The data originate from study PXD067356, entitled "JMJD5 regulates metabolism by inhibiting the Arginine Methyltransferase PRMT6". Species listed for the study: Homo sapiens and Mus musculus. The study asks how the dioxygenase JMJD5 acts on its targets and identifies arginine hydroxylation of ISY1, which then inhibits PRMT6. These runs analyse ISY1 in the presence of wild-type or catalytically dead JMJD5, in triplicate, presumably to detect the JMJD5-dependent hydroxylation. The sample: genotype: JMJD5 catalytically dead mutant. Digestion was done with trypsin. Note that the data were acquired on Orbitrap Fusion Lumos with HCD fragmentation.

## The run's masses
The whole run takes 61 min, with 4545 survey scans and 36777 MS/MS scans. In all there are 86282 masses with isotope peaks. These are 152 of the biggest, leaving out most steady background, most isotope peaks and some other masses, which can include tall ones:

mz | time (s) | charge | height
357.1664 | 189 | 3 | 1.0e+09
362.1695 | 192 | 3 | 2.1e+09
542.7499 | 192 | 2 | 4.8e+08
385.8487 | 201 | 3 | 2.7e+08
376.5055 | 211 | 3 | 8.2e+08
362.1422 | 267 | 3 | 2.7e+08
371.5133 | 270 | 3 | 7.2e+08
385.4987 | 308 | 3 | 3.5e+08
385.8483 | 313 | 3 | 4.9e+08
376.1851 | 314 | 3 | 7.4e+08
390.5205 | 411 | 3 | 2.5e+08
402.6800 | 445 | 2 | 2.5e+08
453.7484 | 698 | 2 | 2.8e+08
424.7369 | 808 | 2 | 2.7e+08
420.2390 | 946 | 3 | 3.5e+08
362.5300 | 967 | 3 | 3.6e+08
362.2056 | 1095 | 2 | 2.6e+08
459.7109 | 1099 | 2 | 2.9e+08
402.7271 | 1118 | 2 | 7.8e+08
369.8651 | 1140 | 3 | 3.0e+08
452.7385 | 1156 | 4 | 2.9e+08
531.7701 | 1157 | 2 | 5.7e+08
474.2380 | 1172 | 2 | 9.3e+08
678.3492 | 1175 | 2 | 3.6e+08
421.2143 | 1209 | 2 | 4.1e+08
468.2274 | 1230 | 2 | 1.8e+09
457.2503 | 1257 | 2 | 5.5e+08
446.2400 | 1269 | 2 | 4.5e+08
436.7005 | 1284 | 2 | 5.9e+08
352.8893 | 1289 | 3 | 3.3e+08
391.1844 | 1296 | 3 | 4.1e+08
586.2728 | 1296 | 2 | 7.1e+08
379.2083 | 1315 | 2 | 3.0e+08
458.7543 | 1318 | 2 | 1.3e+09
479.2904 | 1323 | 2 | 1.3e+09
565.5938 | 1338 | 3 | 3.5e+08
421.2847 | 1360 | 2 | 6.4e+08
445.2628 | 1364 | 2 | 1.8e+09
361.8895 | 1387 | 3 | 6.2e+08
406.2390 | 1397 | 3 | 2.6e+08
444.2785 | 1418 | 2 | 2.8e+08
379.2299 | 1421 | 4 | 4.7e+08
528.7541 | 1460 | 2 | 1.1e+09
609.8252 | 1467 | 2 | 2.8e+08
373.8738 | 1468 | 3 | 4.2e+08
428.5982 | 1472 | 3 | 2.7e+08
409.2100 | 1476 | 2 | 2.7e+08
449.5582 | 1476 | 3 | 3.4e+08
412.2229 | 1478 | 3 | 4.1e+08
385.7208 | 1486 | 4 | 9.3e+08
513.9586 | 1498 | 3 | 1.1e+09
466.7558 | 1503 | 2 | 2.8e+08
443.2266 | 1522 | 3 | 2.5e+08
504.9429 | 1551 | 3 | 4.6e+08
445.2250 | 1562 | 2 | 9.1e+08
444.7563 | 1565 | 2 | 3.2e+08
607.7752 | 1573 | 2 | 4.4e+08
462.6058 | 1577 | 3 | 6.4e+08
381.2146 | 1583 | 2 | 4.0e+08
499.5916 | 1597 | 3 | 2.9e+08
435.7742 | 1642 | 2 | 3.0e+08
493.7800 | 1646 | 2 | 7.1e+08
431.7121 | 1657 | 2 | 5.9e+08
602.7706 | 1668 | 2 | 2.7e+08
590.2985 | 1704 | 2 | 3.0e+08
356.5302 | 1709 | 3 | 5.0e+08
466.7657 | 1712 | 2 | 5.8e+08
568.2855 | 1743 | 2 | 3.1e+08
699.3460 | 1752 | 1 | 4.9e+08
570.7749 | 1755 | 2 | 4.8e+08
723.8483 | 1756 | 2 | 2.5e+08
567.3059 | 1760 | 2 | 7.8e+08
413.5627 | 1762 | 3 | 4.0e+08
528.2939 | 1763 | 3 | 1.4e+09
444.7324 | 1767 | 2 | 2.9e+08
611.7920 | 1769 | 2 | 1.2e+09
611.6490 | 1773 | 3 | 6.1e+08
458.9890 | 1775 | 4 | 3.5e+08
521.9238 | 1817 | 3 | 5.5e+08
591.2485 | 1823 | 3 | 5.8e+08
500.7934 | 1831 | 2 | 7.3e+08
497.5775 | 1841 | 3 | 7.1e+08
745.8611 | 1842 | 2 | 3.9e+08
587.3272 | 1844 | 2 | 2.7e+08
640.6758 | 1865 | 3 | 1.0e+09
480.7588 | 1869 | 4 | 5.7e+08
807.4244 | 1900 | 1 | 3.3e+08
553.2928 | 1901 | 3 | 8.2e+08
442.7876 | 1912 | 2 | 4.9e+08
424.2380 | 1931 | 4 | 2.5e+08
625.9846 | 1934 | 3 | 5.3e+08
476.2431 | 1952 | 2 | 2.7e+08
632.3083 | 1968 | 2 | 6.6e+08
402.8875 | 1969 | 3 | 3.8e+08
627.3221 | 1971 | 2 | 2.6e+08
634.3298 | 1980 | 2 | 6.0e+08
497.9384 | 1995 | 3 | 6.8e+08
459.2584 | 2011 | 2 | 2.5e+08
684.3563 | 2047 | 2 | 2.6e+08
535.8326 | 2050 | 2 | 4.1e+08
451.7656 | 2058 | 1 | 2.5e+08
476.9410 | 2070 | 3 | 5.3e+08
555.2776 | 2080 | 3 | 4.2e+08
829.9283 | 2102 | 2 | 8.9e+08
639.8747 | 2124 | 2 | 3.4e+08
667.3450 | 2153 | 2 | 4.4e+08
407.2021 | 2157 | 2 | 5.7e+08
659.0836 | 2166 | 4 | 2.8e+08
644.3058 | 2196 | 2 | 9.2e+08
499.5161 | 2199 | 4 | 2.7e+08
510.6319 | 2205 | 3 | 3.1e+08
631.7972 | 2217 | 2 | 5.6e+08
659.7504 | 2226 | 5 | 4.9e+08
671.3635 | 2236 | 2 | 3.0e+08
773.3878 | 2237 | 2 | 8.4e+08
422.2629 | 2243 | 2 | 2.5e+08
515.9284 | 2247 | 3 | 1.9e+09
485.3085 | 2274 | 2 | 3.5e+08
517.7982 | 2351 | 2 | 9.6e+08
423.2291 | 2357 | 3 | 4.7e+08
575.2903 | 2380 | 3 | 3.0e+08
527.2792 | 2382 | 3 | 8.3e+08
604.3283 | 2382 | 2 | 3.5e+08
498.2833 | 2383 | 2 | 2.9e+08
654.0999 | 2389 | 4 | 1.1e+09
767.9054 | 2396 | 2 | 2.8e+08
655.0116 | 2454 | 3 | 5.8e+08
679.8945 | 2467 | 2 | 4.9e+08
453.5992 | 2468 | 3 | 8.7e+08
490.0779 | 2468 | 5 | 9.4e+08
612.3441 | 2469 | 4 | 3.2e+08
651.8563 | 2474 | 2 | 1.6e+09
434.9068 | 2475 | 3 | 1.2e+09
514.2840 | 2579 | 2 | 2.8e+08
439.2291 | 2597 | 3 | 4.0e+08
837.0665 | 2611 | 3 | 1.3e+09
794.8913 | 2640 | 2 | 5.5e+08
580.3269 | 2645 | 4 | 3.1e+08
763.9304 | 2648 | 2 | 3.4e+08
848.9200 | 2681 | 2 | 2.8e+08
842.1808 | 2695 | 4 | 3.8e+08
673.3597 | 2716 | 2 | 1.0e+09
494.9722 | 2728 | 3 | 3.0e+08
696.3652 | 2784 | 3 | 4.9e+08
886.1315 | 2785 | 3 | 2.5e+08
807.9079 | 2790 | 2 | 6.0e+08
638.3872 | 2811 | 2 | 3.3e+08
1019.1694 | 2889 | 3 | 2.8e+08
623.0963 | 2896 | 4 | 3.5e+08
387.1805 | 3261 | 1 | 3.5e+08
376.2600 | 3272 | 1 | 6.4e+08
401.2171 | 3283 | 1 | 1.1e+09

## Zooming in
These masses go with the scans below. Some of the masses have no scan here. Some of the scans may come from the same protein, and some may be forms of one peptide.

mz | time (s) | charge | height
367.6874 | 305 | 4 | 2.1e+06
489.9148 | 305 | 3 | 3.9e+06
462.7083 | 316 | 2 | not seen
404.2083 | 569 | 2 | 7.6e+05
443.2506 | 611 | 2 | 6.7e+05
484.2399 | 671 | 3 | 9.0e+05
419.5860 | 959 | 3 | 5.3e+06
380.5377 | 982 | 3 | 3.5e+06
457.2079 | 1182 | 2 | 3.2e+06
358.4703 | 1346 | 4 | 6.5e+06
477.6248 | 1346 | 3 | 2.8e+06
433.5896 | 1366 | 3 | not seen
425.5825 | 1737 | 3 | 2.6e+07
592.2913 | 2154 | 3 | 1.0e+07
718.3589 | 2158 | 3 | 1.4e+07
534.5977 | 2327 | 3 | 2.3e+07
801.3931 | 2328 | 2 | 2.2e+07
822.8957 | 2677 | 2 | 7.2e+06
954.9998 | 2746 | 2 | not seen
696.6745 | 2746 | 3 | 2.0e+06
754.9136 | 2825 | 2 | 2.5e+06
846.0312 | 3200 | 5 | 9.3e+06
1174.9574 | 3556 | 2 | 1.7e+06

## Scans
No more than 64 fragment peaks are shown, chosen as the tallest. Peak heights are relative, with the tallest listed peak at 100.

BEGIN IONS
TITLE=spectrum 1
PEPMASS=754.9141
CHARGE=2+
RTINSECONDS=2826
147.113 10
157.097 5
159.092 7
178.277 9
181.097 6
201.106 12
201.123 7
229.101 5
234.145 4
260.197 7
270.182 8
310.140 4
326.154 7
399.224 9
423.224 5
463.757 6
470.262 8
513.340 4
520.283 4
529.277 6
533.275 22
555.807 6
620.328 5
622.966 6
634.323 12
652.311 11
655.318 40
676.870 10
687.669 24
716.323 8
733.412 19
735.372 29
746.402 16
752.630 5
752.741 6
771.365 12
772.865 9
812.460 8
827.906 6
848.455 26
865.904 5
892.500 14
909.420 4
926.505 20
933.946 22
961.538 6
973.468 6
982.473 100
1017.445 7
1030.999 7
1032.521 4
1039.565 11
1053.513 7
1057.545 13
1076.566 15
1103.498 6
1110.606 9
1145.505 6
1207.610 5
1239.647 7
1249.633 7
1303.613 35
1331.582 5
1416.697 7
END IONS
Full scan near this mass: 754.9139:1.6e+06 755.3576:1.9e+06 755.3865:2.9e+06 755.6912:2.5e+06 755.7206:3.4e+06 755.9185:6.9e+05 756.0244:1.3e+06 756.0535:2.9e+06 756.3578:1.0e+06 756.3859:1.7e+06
Peak identities:
- 147.113: y_1
- 260.197: y_2
- 513.340: y_5
- 892.500: y_8
- 1039.565: y_9
- 520.283: y_9++
- 1110.606: y_10
- 555.807: y_10++
- 1239.647: y_11
- 620.328: y_11++
- 676.870: y_12++
- 157.097: b_1
- 270.182: b_2
- 399.224: b_3
- 470.262: b_4
- 1053.513: b_9
- 1249.633: b_11
- 746.402: prec-NH3++
Interpretation: (carb)-LLEAFHNQGPVIK
ID confidence: good, 85%

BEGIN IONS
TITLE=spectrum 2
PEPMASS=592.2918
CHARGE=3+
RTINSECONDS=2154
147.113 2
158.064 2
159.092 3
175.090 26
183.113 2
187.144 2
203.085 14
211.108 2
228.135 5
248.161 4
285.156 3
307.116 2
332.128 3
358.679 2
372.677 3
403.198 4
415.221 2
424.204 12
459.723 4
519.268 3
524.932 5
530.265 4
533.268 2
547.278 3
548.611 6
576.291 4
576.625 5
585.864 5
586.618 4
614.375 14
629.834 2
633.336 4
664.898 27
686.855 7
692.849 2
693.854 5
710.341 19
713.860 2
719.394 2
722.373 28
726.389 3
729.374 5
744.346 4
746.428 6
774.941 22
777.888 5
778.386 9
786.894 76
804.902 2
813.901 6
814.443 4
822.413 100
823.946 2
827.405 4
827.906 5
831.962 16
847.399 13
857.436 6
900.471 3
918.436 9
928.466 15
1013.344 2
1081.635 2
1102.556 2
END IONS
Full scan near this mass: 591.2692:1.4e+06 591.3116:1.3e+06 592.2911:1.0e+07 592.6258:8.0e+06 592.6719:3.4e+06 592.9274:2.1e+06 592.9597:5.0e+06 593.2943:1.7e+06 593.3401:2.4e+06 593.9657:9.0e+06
Peak identities:
- 547.278: y_3
- 710.341: y_4
- 847.399: y_5
- 424.204: y_5++
- 918.436: y_6
- 459.723: y_6++
- 1102.556: y_8
- 629.834: y_9++
- 686.855: y_10++
- 722.373: y_11++
- 786.894: y_12++
- 524.932: y_12+++
- 822.413: y_13++
- 548.611: y_13+++
- 203.085: b_2
- 332.128: b_3
- 744.346: b_7
- 372.677: b_7++
- 857.436: b_8
- 928.466: b_9
- 533.268: b_10++
- 692.849: b_12++
- 713.860: y_11-NH3++
- 777.888: y_12-H2O++
- 778.386: y_12-NH3++
- 813.901: y_13-NH3++
- 175.090: a_2
- 900.471: a_9
- 586.618: prec-NH3+++
- 159.092: imm. W
Interpretation: MAEANRALAHYRWW
ID confidence: firm, 99%

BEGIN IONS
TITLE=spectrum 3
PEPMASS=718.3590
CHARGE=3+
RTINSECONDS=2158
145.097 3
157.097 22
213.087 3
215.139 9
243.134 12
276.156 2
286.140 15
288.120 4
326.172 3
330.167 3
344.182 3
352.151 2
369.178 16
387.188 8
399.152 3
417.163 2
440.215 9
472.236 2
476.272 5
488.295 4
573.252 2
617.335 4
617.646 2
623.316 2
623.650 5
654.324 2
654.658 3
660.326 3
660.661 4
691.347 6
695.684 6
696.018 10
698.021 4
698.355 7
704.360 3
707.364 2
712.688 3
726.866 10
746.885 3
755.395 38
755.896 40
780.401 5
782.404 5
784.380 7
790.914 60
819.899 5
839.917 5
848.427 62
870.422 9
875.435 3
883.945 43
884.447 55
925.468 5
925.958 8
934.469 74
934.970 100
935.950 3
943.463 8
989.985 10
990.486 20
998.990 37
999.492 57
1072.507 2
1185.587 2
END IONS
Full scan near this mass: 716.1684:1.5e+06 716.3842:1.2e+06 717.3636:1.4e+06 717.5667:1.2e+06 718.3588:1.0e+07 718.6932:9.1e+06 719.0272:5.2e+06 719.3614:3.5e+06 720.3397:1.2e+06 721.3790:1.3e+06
Peak identities:
- 488.295: y_4
- 617.335: y_5
- 780.401: y_6
- 943.463: y_7
- 472.236: y_7++
- 1072.507: y_8
- 1185.587: y_9
- 755.395: y_12++
- 790.914: y_13++
- 848.427: y_14++
- 883.945: y_15++
- 934.469: y_16++
- 623.316: y_16+++
- 998.990: y_17++
- 157.097: b_1
- 286.140: b_2
- 387.188: b_3
- 573.252: b_5
- 698.355: y_11-NH3++
- 746.885: y_12-NH3++
- 782.404: y_13-NH3++
- 839.917: y_14-NH3++
- 875.435: y_15-NH3++
- 925.958: y_16-NH3++
- 989.985: y_17-H2O++
- 990.486: y_17-NH3++
- 369.178: b_3-H2O
- 440.215: b_4-H2O
- 712.688: prec-NH3+++
- 215.139: LE-CO internal
- 243.134: LE internal
- 288.120: TAD internal
- 417.163: ETAD internal
- 623.650: y_16+++ isotope
- 755.896: y_12++ isotope
- 884.447: y_15++ isotope
- 934.970: y_16++ isotope
- 999.492: y_17++ isotope
Interpretation: (carb)-LETADAPARLEYYENARK
ID confidence: good, 85%

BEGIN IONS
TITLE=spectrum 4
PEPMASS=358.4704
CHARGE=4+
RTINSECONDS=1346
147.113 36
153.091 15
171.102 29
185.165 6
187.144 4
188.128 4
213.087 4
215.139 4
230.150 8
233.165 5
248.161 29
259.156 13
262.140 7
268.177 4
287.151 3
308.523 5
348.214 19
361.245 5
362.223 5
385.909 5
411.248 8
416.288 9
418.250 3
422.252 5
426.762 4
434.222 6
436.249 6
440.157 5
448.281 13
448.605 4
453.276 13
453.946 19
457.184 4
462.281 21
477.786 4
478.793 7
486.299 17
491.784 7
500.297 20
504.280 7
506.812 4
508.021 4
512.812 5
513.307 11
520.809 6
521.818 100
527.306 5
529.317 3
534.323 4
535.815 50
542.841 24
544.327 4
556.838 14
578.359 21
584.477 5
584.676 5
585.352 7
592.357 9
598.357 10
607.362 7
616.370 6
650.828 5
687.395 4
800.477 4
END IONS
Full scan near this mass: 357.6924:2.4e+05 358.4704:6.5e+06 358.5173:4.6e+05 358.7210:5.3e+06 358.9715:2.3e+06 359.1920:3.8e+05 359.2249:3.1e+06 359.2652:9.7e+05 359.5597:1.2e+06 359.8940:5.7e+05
Peak identities:
- 147.113: y_1
- 248.161: y_2
- 361.245: y_3
- 616.370: y_10++
- 411.248: y_10+++
- 453.946: y_11+++
- 362.223: b_6++
- 462.281: b_8++
- 308.523: b_8+++
- 535.815: b_9++
- 592.357: b_10++
- 230.150: y_2-H2O
- 529.317: y_9-H2O++
- 607.362: y_10-H2O++
- 453.276: b_8-H2O++
- 527.306: b_9-NH3++
Interpretation: AKRPNRLSFITK
ID confidence: firm, 99%

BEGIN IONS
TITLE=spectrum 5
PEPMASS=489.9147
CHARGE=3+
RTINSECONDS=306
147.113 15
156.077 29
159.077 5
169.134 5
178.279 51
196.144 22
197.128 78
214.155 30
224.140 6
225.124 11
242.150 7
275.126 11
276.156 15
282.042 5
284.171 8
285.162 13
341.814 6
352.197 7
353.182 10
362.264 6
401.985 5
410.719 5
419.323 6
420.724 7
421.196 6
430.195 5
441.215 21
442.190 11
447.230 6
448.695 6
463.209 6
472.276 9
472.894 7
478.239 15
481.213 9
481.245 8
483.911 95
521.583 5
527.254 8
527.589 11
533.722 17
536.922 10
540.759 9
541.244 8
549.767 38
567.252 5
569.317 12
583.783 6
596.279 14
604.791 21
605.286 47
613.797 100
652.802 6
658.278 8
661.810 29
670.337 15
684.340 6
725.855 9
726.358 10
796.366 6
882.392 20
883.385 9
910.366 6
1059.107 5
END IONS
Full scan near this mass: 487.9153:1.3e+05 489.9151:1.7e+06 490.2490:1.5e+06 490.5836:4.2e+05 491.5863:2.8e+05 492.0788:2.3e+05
Peak identities:
- 147.113: y_1
- 284.171: y_2
- 569.317: y_4
- 285.162: y_4++
- 684.340: y_5
- 420.724: y_6++
- 549.767: y_8++
- 613.797: y_9++
- 670.337: y_10++
- 447.230: y_10+++
- 242.150: b_2
- 276.156: y_4-H2O++
- 540.759: y_8-H2O++
- 604.791: y_9-H2O++
- 605.286: y_9-NH3++
- 224.140: b_2-H2O
- 225.124: b_2-NH3
- 352.197: b_3-H2O
- 353.182: b_3-NH3
- 481.245: b_4-H2O
- 882.392: b_7-NH3
- 583.783: b_9-H2O++
- 652.802: b_10-NH3++
- 214.155: a_2
- 483.911: prec-H2O+++
Interpretation: QIQEERDERHK
ID confidence: firm, 99%

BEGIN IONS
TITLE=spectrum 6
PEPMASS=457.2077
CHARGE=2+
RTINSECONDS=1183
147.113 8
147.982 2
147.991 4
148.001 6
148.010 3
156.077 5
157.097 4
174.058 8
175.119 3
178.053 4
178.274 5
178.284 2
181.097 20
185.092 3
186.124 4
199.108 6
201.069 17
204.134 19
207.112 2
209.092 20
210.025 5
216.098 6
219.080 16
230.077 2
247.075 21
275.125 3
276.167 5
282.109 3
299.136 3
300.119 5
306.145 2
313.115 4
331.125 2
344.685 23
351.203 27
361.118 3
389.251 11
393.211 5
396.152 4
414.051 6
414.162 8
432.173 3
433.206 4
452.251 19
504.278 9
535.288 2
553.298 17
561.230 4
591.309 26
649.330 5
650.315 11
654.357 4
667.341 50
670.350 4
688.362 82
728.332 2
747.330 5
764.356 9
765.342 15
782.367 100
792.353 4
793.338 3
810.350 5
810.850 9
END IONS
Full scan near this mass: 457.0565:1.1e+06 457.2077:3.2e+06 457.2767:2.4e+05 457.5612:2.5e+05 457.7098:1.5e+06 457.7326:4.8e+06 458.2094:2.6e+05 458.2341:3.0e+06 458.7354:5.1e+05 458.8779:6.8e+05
Peak identities:
- 147.113: y_1
- 204.134: y_2
- 351.203: y_3
- 452.251: y_4
- 553.298: y_5
- 667.341: y_6
- 782.367: y_7
- 247.075: b_2
- 361.118: b_3
- 186.124: y_2-H2O
- 535.288: y_5-H2O
- 649.330: y_6-H2O
- 650.315: y_6-NH3
- 764.356: y_7-H2O
- 765.342: y_7-NH3
- 219.080: a_2
- 216.098: NT internal
- 230.077: DN internal
- 306.145: TFG internal
- 313.115: DNT-H2O internal
- 331.125: DNT internal
- 432.173: DNTT internal
Interpretation: MDNTTFGK
ID confidence: firm, 99%
Probably mixed in: EPPSDLTR (2+, m/z 457.73): y_1 175.119, y_2 276.167, y_3 389.251, y_4 504.278, y_5 591.309, y_6 688.362

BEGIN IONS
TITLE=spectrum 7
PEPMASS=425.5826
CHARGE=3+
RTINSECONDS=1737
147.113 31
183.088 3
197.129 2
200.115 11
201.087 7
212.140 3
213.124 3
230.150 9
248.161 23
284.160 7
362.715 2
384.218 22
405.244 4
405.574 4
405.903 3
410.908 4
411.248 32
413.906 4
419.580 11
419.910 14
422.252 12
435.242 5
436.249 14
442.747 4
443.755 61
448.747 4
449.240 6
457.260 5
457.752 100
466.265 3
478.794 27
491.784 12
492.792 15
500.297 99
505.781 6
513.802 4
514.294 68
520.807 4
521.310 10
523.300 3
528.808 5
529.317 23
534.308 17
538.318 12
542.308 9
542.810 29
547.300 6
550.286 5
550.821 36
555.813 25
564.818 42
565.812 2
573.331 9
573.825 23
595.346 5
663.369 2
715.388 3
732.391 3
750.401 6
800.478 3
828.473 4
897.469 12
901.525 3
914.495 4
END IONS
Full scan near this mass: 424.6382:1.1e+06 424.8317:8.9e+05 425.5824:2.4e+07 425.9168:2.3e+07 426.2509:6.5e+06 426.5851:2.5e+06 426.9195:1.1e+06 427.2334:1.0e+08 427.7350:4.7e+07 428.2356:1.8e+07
Against scan 4, this peptide measures about 156.13 Da lighter. The peaks in common include scan 4's y_1 and y_2. Shifted by that mass, divided by the ion's charge: scan 4's b_6++ to 284.160 (b_4++ here), b_8++ to 384.218 (b_6++ here), b_9++ to 457.752 (b_7++ here), b_10++ to 514.294 (b_8++ here), y_10++ to 538.318 (y_9++ here).
Peak identities:
- 147.113: y_1
- 248.161: y_2
- 595.346: y_5
- 538.318: y_9++
- 200.115: b_1
- 284.160: b_4++
- 384.218: b_6++
- 914.495: b_7
- 457.752: b_7++
- 514.294: b_8++
- 564.818: b_9++
- 230.150: y_2-H2O
- 529.317: y_9-H2O++
- 550.286: b_4-NH3
- 663.369: b_5-NH3
- 750.401: b_6-NH3
- 897.469: b_7-NH3
- 448.747: b_7-H2O++
- 449.240: b_7-NH3++
- 505.781: b_8-NH3++
- 555.813: b_9-H2O++
- 419.580: prec-H2O+++
- 419.910: prec-NH3+++
- 715.388: PNRLSF internal
Interpretation: (carb)-RPNRLSFITK
ID confidence: fair, 80%

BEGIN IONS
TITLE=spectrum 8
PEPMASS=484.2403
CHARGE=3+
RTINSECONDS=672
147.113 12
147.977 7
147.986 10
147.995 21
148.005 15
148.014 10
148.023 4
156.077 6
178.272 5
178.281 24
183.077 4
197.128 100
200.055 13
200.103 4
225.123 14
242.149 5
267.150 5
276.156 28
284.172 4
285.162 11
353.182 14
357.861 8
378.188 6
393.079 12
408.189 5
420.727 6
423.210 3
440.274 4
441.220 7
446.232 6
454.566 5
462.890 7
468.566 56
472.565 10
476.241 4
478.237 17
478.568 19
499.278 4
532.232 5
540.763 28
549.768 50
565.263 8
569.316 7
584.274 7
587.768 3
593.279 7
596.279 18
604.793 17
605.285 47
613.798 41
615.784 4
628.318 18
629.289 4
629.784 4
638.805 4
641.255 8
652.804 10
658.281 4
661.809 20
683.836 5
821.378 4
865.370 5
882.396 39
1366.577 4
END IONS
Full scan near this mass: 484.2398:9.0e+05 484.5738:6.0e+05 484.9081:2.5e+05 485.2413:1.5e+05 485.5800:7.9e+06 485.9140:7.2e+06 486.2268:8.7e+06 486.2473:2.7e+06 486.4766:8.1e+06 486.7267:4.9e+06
Compared with scan 5, this peptide measures about 17.02 Da lighter. Shared peaks include that scan's y_1, y_2, y_4, y_4++, y_6++, y_8++ and y_9++. Moved by the same mass: scan 5's b_2 to 225.123.
Peak identities:
- 147.113: y_1
- 284.172: y_2
- 440.274: y_3
- 569.316: y_4
- 285.162: y_4++
- 420.727: y_6++
- 549.768: y_8++
- 613.798: y_9++
- 225.123: b_2
- 353.182: b_3
- 882.396: b_7
- 584.274: b_9++
- 652.804: b_10++
- 276.156: y_4-H2O++
- 476.241: y_7-H2O++
- 540.763: y_8-H2O++
- 604.793: y_9-H2O++
- 605.285: y_9-NH3++
- 865.370: b_7-NH3
- 197.128: a_2
- 478.237: prec-H2O+++
- 478.568: prec-NH3+++
- 242.149: IQ internal
- 423.210: ERH internal
Interpretation: (pyro)-QIQEERDERHK
ID confidence: firm, 99%

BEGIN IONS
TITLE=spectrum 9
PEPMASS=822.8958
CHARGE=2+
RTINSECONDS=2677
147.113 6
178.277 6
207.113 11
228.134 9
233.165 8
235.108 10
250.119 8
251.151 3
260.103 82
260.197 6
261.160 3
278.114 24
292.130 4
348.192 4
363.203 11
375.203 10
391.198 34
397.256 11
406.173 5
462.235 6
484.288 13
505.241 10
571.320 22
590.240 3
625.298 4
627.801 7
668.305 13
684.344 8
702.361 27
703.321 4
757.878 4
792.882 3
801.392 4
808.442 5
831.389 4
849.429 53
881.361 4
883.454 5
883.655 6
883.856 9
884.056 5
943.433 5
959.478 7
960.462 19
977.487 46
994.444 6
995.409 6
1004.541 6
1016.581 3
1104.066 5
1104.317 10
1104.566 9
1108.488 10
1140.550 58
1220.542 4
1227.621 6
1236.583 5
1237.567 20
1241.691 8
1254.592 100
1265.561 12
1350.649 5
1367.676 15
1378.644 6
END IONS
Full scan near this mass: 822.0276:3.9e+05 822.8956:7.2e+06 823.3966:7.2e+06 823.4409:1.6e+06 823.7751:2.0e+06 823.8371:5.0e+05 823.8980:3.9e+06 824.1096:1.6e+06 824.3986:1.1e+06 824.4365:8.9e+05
Peak identities:
- 147.113: y_1
- 260.197: y_2
- 397.256: y_3
- 484.288: y_4
- 571.320: y_5
- 702.361: y_6
- 849.429: y_7
- 977.487: y_8
- 1140.550: y_9
- 1254.592: y_10
- 627.801: y_10++
- 1367.676: y_11
- 684.344: y_11++
- 757.878: y_12++
- 278.114: b_2
- 391.198: b_3
- 505.241: b_4
- 668.305: b_5
- 943.433: b_7
- 959.478: y_8-H2O
- 960.462: y_8-NH3
- 1236.583: y_10-H2O
- 1237.567: y_10-NH3
- 1350.649: y_11-NH3
- 260.103: b_2-H2O
- 250.119: a_2
- 363.203: a_3
- 228.134: IN internal
- 233.165: FI-CO internal
- 251.151: HI internal
- 261.160: FI internal
- 292.130: YQ internal
- 375.203: FIN internal
- 406.173: NYQ internal
Interpretation: (carb)-SFINYQFMSSHIK
ID confidence: good, 90%

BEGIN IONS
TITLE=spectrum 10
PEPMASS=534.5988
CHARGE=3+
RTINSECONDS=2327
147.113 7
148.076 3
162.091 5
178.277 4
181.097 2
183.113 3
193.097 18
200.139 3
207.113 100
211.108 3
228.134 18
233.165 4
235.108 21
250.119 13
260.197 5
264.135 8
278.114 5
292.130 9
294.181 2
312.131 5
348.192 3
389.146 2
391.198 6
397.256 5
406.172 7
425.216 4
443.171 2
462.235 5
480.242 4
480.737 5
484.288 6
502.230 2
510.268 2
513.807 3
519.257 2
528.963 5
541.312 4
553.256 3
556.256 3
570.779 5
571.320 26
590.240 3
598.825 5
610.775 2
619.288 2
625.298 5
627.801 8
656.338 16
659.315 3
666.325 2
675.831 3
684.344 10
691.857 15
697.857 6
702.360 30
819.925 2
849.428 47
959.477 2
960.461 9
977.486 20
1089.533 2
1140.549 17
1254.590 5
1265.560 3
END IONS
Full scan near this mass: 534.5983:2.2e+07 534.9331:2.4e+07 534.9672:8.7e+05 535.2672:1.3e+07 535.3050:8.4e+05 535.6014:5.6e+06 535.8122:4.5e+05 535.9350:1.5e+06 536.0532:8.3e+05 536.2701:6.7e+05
Relative to scan 9, this peptide measures about 43.00 Da lighter. The peaks in common include that scan's y_5, y_6, y_7, y_8, y_9, y_10, y_10++ and y_11++. Shifted by that mass: scan 9's b_2 to 235.108, b_3 to 348.192, b_4 to 462.235, b_5 to 625.298.
Peak identities:
- 147.113: y_1
- 260.197: y_2
- 397.256: y_3
- 484.288: y_4
- 571.320: y_5
- 702.360: y_6
- 849.428: y_7
- 425.216: y_7++
- 977.486: y_8
- 1140.549: y_9
- 570.779: y_9++
- 1254.590: y_10
- 627.801: y_10++
- 684.344: y_11++
- 235.108: b_2
- 348.192: b_3
- 462.235: b_4
- 625.298: b_5
- 959.477: y_8-H2O
- 960.461: y_8-NH3
- 480.242: y_8-H2O++
- 480.737: y_8-NH3++
- 619.288: y_10-NH3++
- 675.831: y_11-NH3++
- 207.113: a_2
- 200.139: IN-CO internal
- 228.134: IN internal
- 250.119: NY-CO internal
- 264.135: YQ-CO internal
- 278.114: NY internal
- 292.130: YQ internal
- 312.131: SSH internal
- 391.198: INY internal
- 406.172: NYQ internal
- 443.171: MSSH internal
- 519.257: INYQ internal
Interpretation: SFINYQFMSSHIK
ID confidence: firm, 99%

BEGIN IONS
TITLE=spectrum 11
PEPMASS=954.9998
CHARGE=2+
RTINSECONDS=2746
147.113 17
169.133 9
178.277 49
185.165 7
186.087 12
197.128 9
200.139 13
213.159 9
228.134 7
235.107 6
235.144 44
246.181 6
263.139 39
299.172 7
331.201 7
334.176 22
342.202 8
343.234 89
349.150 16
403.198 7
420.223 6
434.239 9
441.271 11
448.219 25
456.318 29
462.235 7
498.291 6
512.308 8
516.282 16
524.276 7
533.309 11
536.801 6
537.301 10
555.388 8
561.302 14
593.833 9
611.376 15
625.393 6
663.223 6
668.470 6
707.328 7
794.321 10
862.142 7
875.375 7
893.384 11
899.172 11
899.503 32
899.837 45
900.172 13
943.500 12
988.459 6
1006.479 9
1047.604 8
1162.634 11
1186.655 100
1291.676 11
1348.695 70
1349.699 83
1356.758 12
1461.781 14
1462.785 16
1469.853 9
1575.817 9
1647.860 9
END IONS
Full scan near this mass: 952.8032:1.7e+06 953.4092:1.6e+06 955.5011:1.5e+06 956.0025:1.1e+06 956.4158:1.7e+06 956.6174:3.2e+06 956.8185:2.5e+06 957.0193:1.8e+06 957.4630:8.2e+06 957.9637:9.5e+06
Peak identities:
- 147.113: y_1
- 246.181: y_2
- 343.234: y_3
- 456.318: y_4
- 555.388: y_5
- 668.470: y_6
- 1047.604: y_9
- 1162.634: y_10
- 1291.676: y_11
- 1348.695: y_12
- 1461.781: y_13
- 1575.817: y_14
- 263.139: b_2
- 334.176: b_3
- 448.219: b_4
- 561.302: b_5
- 235.144: a_2
- 420.223: a_4
- 533.309: a_5
- 299.172: ANI internal
- 349.150: YAN internal
- 441.271: DIVI internal
- 462.235: YANI internal
- 1349.699: y_12 isotope
- 1462.785: y_13 isotope
Interpretation: VYANIGEDTYDIVIPVK
ID confidence: firm, 99%

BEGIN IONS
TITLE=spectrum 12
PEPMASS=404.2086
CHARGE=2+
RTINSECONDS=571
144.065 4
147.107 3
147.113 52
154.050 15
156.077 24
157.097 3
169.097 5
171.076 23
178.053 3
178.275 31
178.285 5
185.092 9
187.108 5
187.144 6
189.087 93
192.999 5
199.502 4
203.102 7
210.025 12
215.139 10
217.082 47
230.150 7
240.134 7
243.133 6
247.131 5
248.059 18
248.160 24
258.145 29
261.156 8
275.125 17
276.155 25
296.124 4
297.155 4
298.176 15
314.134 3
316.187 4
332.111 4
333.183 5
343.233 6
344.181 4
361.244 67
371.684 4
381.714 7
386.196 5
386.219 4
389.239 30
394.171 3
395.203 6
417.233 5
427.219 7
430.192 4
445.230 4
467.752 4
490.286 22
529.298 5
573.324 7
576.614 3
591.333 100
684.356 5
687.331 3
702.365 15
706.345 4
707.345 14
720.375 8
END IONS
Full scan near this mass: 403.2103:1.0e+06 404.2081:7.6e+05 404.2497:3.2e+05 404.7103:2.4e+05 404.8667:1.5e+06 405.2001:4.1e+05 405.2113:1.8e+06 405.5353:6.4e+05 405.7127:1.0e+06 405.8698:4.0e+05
Peak identities:
- 147.113: y_1
- 276.155: y_2
- 389.239: y_3
- 490.286: y_4
- 591.333: y_5
- 720.375: y_6
- 217.082: b_2
- 258.145: y_2-H2O
- 573.324: y_5-H2O
- 702.365: y_6-H2O
- 189.087: a_2
- 395.203: prec-H2O++
- 185.092: TT-H2O internal
- 187.144: TL-CO internal
- 203.102: TT internal
- 215.139: TL internal
- 243.133: LE internal
- 298.176: TTL-H2O internal
- 316.187: TTL internal
- 344.181: TLE internal
- 445.230: ETTL internal
Interpretation: SETTLEK
ID confidence: firm, 99%

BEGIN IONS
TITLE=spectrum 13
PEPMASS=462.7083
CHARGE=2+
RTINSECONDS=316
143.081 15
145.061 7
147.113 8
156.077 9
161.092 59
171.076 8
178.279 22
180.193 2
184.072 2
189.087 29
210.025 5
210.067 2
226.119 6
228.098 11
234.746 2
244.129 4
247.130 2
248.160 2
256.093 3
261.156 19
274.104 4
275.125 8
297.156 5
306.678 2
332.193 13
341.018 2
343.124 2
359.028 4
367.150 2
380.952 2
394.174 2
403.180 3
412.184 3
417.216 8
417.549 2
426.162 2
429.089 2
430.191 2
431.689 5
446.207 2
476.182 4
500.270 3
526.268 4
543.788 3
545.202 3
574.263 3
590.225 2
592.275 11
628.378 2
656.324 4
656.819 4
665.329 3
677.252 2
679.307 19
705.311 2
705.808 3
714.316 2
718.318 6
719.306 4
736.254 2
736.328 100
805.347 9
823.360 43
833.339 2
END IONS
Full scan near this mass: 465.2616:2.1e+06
Peak identities:
- 147.113: y_1
- 261.156: y_2
- 332.193: y_3
- 592.275: y_5
- 679.307: y_6
- 736.328: y_7
- 823.360: y_8
- 412.184: y_8++
- 189.087: b_2
- 244.129: y_2-NH3
- 446.207: y_4-NH3
- 574.263: y_5-H2O
- 718.318: y_7-H2O
- 719.306: y_7-NH3
- 805.347: y_8-H2O
- 403.180: y_8-H2O++
- 171.076: b_2-H2O
- 228.098: b_3-H2O
- 161.092: a_2
- 145.061: SG internal
- 256.093: GSE-H2O internal
- 274.104: GSE internal
Interpretation: TSGSEMANK
ID confidence: firm, 99%

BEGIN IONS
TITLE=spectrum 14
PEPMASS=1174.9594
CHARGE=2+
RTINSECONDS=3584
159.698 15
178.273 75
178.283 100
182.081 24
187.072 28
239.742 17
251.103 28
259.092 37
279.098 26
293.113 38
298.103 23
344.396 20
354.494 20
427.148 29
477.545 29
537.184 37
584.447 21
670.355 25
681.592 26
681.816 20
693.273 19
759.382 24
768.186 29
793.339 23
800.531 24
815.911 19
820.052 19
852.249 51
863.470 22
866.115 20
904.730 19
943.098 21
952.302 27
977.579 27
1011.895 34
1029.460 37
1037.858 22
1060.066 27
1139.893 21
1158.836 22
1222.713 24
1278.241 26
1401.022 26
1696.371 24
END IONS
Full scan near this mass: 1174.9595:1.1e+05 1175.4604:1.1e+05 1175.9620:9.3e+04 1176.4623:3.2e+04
Peak identities: -
Interpretation: unidentified

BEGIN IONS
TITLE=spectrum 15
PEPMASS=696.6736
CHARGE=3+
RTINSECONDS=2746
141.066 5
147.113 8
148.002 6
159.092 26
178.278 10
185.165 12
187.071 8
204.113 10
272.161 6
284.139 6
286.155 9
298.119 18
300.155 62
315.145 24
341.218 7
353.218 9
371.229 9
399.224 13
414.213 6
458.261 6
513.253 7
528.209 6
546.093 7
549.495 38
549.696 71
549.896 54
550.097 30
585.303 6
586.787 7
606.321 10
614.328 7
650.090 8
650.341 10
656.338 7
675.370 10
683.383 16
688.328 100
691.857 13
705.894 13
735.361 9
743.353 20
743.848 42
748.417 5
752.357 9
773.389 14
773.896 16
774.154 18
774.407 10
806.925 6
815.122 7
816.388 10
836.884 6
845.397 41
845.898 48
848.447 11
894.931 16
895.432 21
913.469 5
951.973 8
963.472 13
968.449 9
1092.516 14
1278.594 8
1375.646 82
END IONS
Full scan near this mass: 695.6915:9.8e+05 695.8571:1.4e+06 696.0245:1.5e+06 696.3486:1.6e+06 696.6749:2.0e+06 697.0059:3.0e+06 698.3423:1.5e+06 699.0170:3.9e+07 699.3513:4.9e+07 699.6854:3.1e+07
Peak identities:
- 147.113: y_1
- 606.321: y_5
- 735.361: y_6
- 848.447: y_7
- 963.472: y_8
- 1092.516: y_9
- 1278.594: y_10
- 1375.646: y_11
- 688.328: y_11++
- 752.357: y_12++
- 845.397: y_13++
- 894.931: y_14++
- 187.071: b_2
- 300.155: b_3
- 399.224: b_4
- 585.303: b_5
- 743.353: y_12-H2O++
- 743.848: y_12-NH3++
- 836.884: y_13-NH3++
- 272.161: a_3
- 371.229: a_4
- 284.139: PW internal
- 286.155: VW internal
- 315.145: WQ internal
- 414.213: VWQ internal
- 528.209: PWED internal
- 159.092: imm. W
- 845.898: y_13++ isotope
- 895.432: y_14++ isotope
Interpretation: ADLVWQPWEDLESSREK
ID confidence: firm, 99%

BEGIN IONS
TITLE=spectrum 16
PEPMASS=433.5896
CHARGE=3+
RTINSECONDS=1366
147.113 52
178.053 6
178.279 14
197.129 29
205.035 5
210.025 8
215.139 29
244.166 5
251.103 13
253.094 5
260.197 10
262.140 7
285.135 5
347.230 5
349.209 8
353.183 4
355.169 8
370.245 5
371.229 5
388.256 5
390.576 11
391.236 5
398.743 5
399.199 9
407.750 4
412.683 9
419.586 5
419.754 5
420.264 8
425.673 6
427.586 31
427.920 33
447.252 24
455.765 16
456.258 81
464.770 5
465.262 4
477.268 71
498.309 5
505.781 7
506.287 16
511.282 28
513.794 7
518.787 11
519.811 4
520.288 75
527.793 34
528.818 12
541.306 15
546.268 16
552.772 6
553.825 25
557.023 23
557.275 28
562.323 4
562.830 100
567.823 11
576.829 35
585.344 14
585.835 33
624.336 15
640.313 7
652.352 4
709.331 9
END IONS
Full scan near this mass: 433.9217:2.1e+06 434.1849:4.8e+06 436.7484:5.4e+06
Peak identities:
- 147.113: y_1
- 260.197: y_2
- 388.256: y_3
- 528.818: y_8++
- 390.576: y_9+++
- 398.743: b_6++
- 456.258: b_7++
- 520.288: b_8++
- 576.829: b_9++
- 370.245: y_3-H2O
- 371.229: y_3-NH3
- 519.811: y_8-H2O++
- 353.183: b_3-H2O
- 447.252: b_7-H2O++
- 511.282: b_8-H2O++
- 567.823: b_9-H2O++
- 215.139: a_2
- 427.586: prec-H2O+++
- 427.920: prec-H2O+++ isotope
Interpretation: EIQRLRDQLK
ID confidence: firm, 99%

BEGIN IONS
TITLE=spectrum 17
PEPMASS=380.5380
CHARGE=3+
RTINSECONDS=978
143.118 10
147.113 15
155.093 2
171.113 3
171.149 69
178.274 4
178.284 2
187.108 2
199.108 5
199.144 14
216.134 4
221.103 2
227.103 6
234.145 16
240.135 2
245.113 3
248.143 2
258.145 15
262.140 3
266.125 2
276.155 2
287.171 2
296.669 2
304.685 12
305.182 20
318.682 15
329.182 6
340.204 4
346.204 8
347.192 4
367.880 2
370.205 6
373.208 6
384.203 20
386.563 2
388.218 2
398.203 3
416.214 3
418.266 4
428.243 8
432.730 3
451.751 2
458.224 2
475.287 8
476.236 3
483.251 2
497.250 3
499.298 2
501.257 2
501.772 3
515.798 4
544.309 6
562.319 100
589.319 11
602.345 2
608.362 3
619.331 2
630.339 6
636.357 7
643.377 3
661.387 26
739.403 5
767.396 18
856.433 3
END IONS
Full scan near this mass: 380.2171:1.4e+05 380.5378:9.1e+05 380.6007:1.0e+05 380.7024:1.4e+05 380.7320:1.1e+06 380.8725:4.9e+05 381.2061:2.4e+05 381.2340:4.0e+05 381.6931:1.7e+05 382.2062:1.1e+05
Peak identities:
- 147.113: y_1
- 276.155: y_2
- 373.208: y_3
- 187.108: y_3++
- 501.772: y_8++
- 266.125: b_2
- 262.140: b_4++
- 636.357: b_5
- 318.682: b_5++
- 767.396: b_6
- 384.203: b_6++
- 432.730: b_7++
- 497.250: b_8++
- 258.145: y_2-H2O
- 619.331: b_5-NH3
- 608.362: a_5
- 739.403: a_6
- 499.298: QRTL internal
Interpretation: HQRTLMPEK
ID confidence: firm, 99%

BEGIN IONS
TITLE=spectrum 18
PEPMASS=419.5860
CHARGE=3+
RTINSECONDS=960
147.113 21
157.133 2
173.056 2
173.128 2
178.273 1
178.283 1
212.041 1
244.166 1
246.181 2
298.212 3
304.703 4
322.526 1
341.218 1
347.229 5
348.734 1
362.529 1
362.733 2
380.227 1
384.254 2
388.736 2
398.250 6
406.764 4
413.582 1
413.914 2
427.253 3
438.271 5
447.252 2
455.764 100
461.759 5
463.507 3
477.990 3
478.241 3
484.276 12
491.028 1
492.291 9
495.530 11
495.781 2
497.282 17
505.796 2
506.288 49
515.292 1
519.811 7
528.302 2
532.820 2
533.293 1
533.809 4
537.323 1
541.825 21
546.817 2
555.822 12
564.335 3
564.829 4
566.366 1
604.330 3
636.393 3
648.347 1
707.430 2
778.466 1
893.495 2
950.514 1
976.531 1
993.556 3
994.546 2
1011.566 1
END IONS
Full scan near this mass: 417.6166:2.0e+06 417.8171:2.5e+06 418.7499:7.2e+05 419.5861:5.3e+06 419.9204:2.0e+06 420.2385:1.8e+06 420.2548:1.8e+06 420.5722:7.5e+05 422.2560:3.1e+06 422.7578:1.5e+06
Peak identities:
- 147.113: y_1
- 246.181: y_2
- 347.229: y_3
- 533.293: y_5
- 604.330: y_6
- 362.733: b_7++
- 398.250: b_8++
- 455.764: b_9++
- 1011.566: b_10
- 506.288: b_10++
- 555.822: b_11++
- 528.302: y_10-NH3++
- 537.323: b_5-NH3
- 636.393: b_6-NH3
- 707.430: b_7-NH3
- 778.466: b_8-NH3
- 893.495: b_9-NH3
- 447.252: b_9-NH3++
- 993.556: b_10-H2O
- 994.546: b_10-NH3
- 497.282: b_10-H2O++
- 546.817: b_11-H2O++
- 157.133: a_2
- 413.582: prec-H2O+++
- 413.914: prec-NH3+++
Interpretation: AIRRGVAADTVK
ID confidence: firm, 99%

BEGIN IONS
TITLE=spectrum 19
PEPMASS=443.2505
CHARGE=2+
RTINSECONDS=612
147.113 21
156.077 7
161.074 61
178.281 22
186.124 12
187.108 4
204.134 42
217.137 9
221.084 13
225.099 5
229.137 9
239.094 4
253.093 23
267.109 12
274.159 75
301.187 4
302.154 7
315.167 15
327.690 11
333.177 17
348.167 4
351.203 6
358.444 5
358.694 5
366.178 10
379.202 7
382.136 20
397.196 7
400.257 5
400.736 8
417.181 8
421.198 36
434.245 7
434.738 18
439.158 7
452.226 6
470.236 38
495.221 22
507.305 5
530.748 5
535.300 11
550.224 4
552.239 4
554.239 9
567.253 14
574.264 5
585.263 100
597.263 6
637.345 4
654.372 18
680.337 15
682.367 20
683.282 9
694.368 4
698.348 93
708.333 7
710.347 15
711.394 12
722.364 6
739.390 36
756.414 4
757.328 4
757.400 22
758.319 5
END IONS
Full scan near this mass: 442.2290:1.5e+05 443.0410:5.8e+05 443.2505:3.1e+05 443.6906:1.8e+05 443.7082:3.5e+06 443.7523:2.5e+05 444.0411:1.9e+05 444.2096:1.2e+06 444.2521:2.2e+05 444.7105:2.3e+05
Peak identities:
- 147.113: y_1
- 204.134: y_2
- 351.203: y_3
- 757.400: y_6
- 379.202: y_6++
- 535.300: b_4
- 682.367: b_5
- 739.390: b_6
- 186.124: y_2-H2O
- 187.108: y_2-NH3
- 333.177: b_5-NH3++
- 722.364: b_6-NH3
- 507.305: a_4
- 654.372: a_5
- 711.394: a_6
- 434.245: prec-H2O++
- 434.738: prec-NH3++
Interpretation: KRSYFGK
ID confidence: fair, 80%

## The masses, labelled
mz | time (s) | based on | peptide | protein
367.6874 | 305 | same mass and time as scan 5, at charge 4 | QIQEERDERHK | U2SURP
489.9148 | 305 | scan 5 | QIQEERDERHK | U2SURP
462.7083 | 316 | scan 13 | TSGSEMANK | ZBTB33
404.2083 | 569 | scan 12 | SETTLEK | CEP55
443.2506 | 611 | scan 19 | KRSYFGK (uncertain) | IRS4, if the peptide is right
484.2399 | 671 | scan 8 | (pyro)-QIQEERDERHK | U2SURP
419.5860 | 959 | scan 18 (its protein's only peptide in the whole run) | AIRRGVAADTVK | Iqgap3 (rests on one peptide)
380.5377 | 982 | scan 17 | HQRTLMPEK | MRPS7
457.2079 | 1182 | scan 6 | MDNTTFGK | TANC2
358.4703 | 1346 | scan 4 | AKRPNRLSFITK | IRS4
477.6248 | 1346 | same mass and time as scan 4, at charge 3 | AKRPNRLSFITK | IRS4
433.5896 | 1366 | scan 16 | EIQRLRDQLK | CEP55
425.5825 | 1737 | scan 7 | (carb)-RPNRLSFITK (uncertain) | IRS4, if the peptide is right
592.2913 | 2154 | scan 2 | MAEANRALAHYRWW | MRPS7
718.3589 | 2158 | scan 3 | (carb)-LETADAPARLEYYENARK | IRS4
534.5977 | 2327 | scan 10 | SFINYQFMSSHIK | ZBTB33
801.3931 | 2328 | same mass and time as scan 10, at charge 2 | SFINYQFMSSHIK | ZBTB33
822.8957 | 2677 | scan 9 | (carb)-SFINYQFMSSHIK | ZBTB33
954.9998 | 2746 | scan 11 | VYANIGEDTYDIVIPVK | ZBTB33
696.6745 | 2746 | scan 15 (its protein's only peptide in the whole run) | ADLVWQPWEDLESSREK | MIDEAS (rests on one peptide)
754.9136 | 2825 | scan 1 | (carb)-LLEAFHNQGPVIK | MRPS7
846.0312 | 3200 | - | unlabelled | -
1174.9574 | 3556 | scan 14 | unlabelled | -

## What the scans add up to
- Scans 1, 2 and 17: 3 peptides of Small ribosomal subunit protein uS7m (MRPS7, Q9Y2R9). These scans cover residues 196-204, 209-221 and 229-242 of its 242 residues.
- Scans 3 and 4: 2 peptides of Insulin receptor substrate 4 (IRS4, O14654). These scans cover residues 100-117 and 886-897 of its 1257 residues. Scans 7 and 19 may belong here too.
- Scans 9, 10, 11 and 13: 3 peptides of Transcriptional regulator Kaiso (ZBTB33, Q86T24). These scans cover residues 433-449, 466-474 and 558-570 of its 672 residues.
- Scans 12 and 16: 2 peptides of Centrosomal protein of 55 kDa (CEP55, Q53EZ4). These scans cover residues 23-29 and 83-92 of its 464 residues.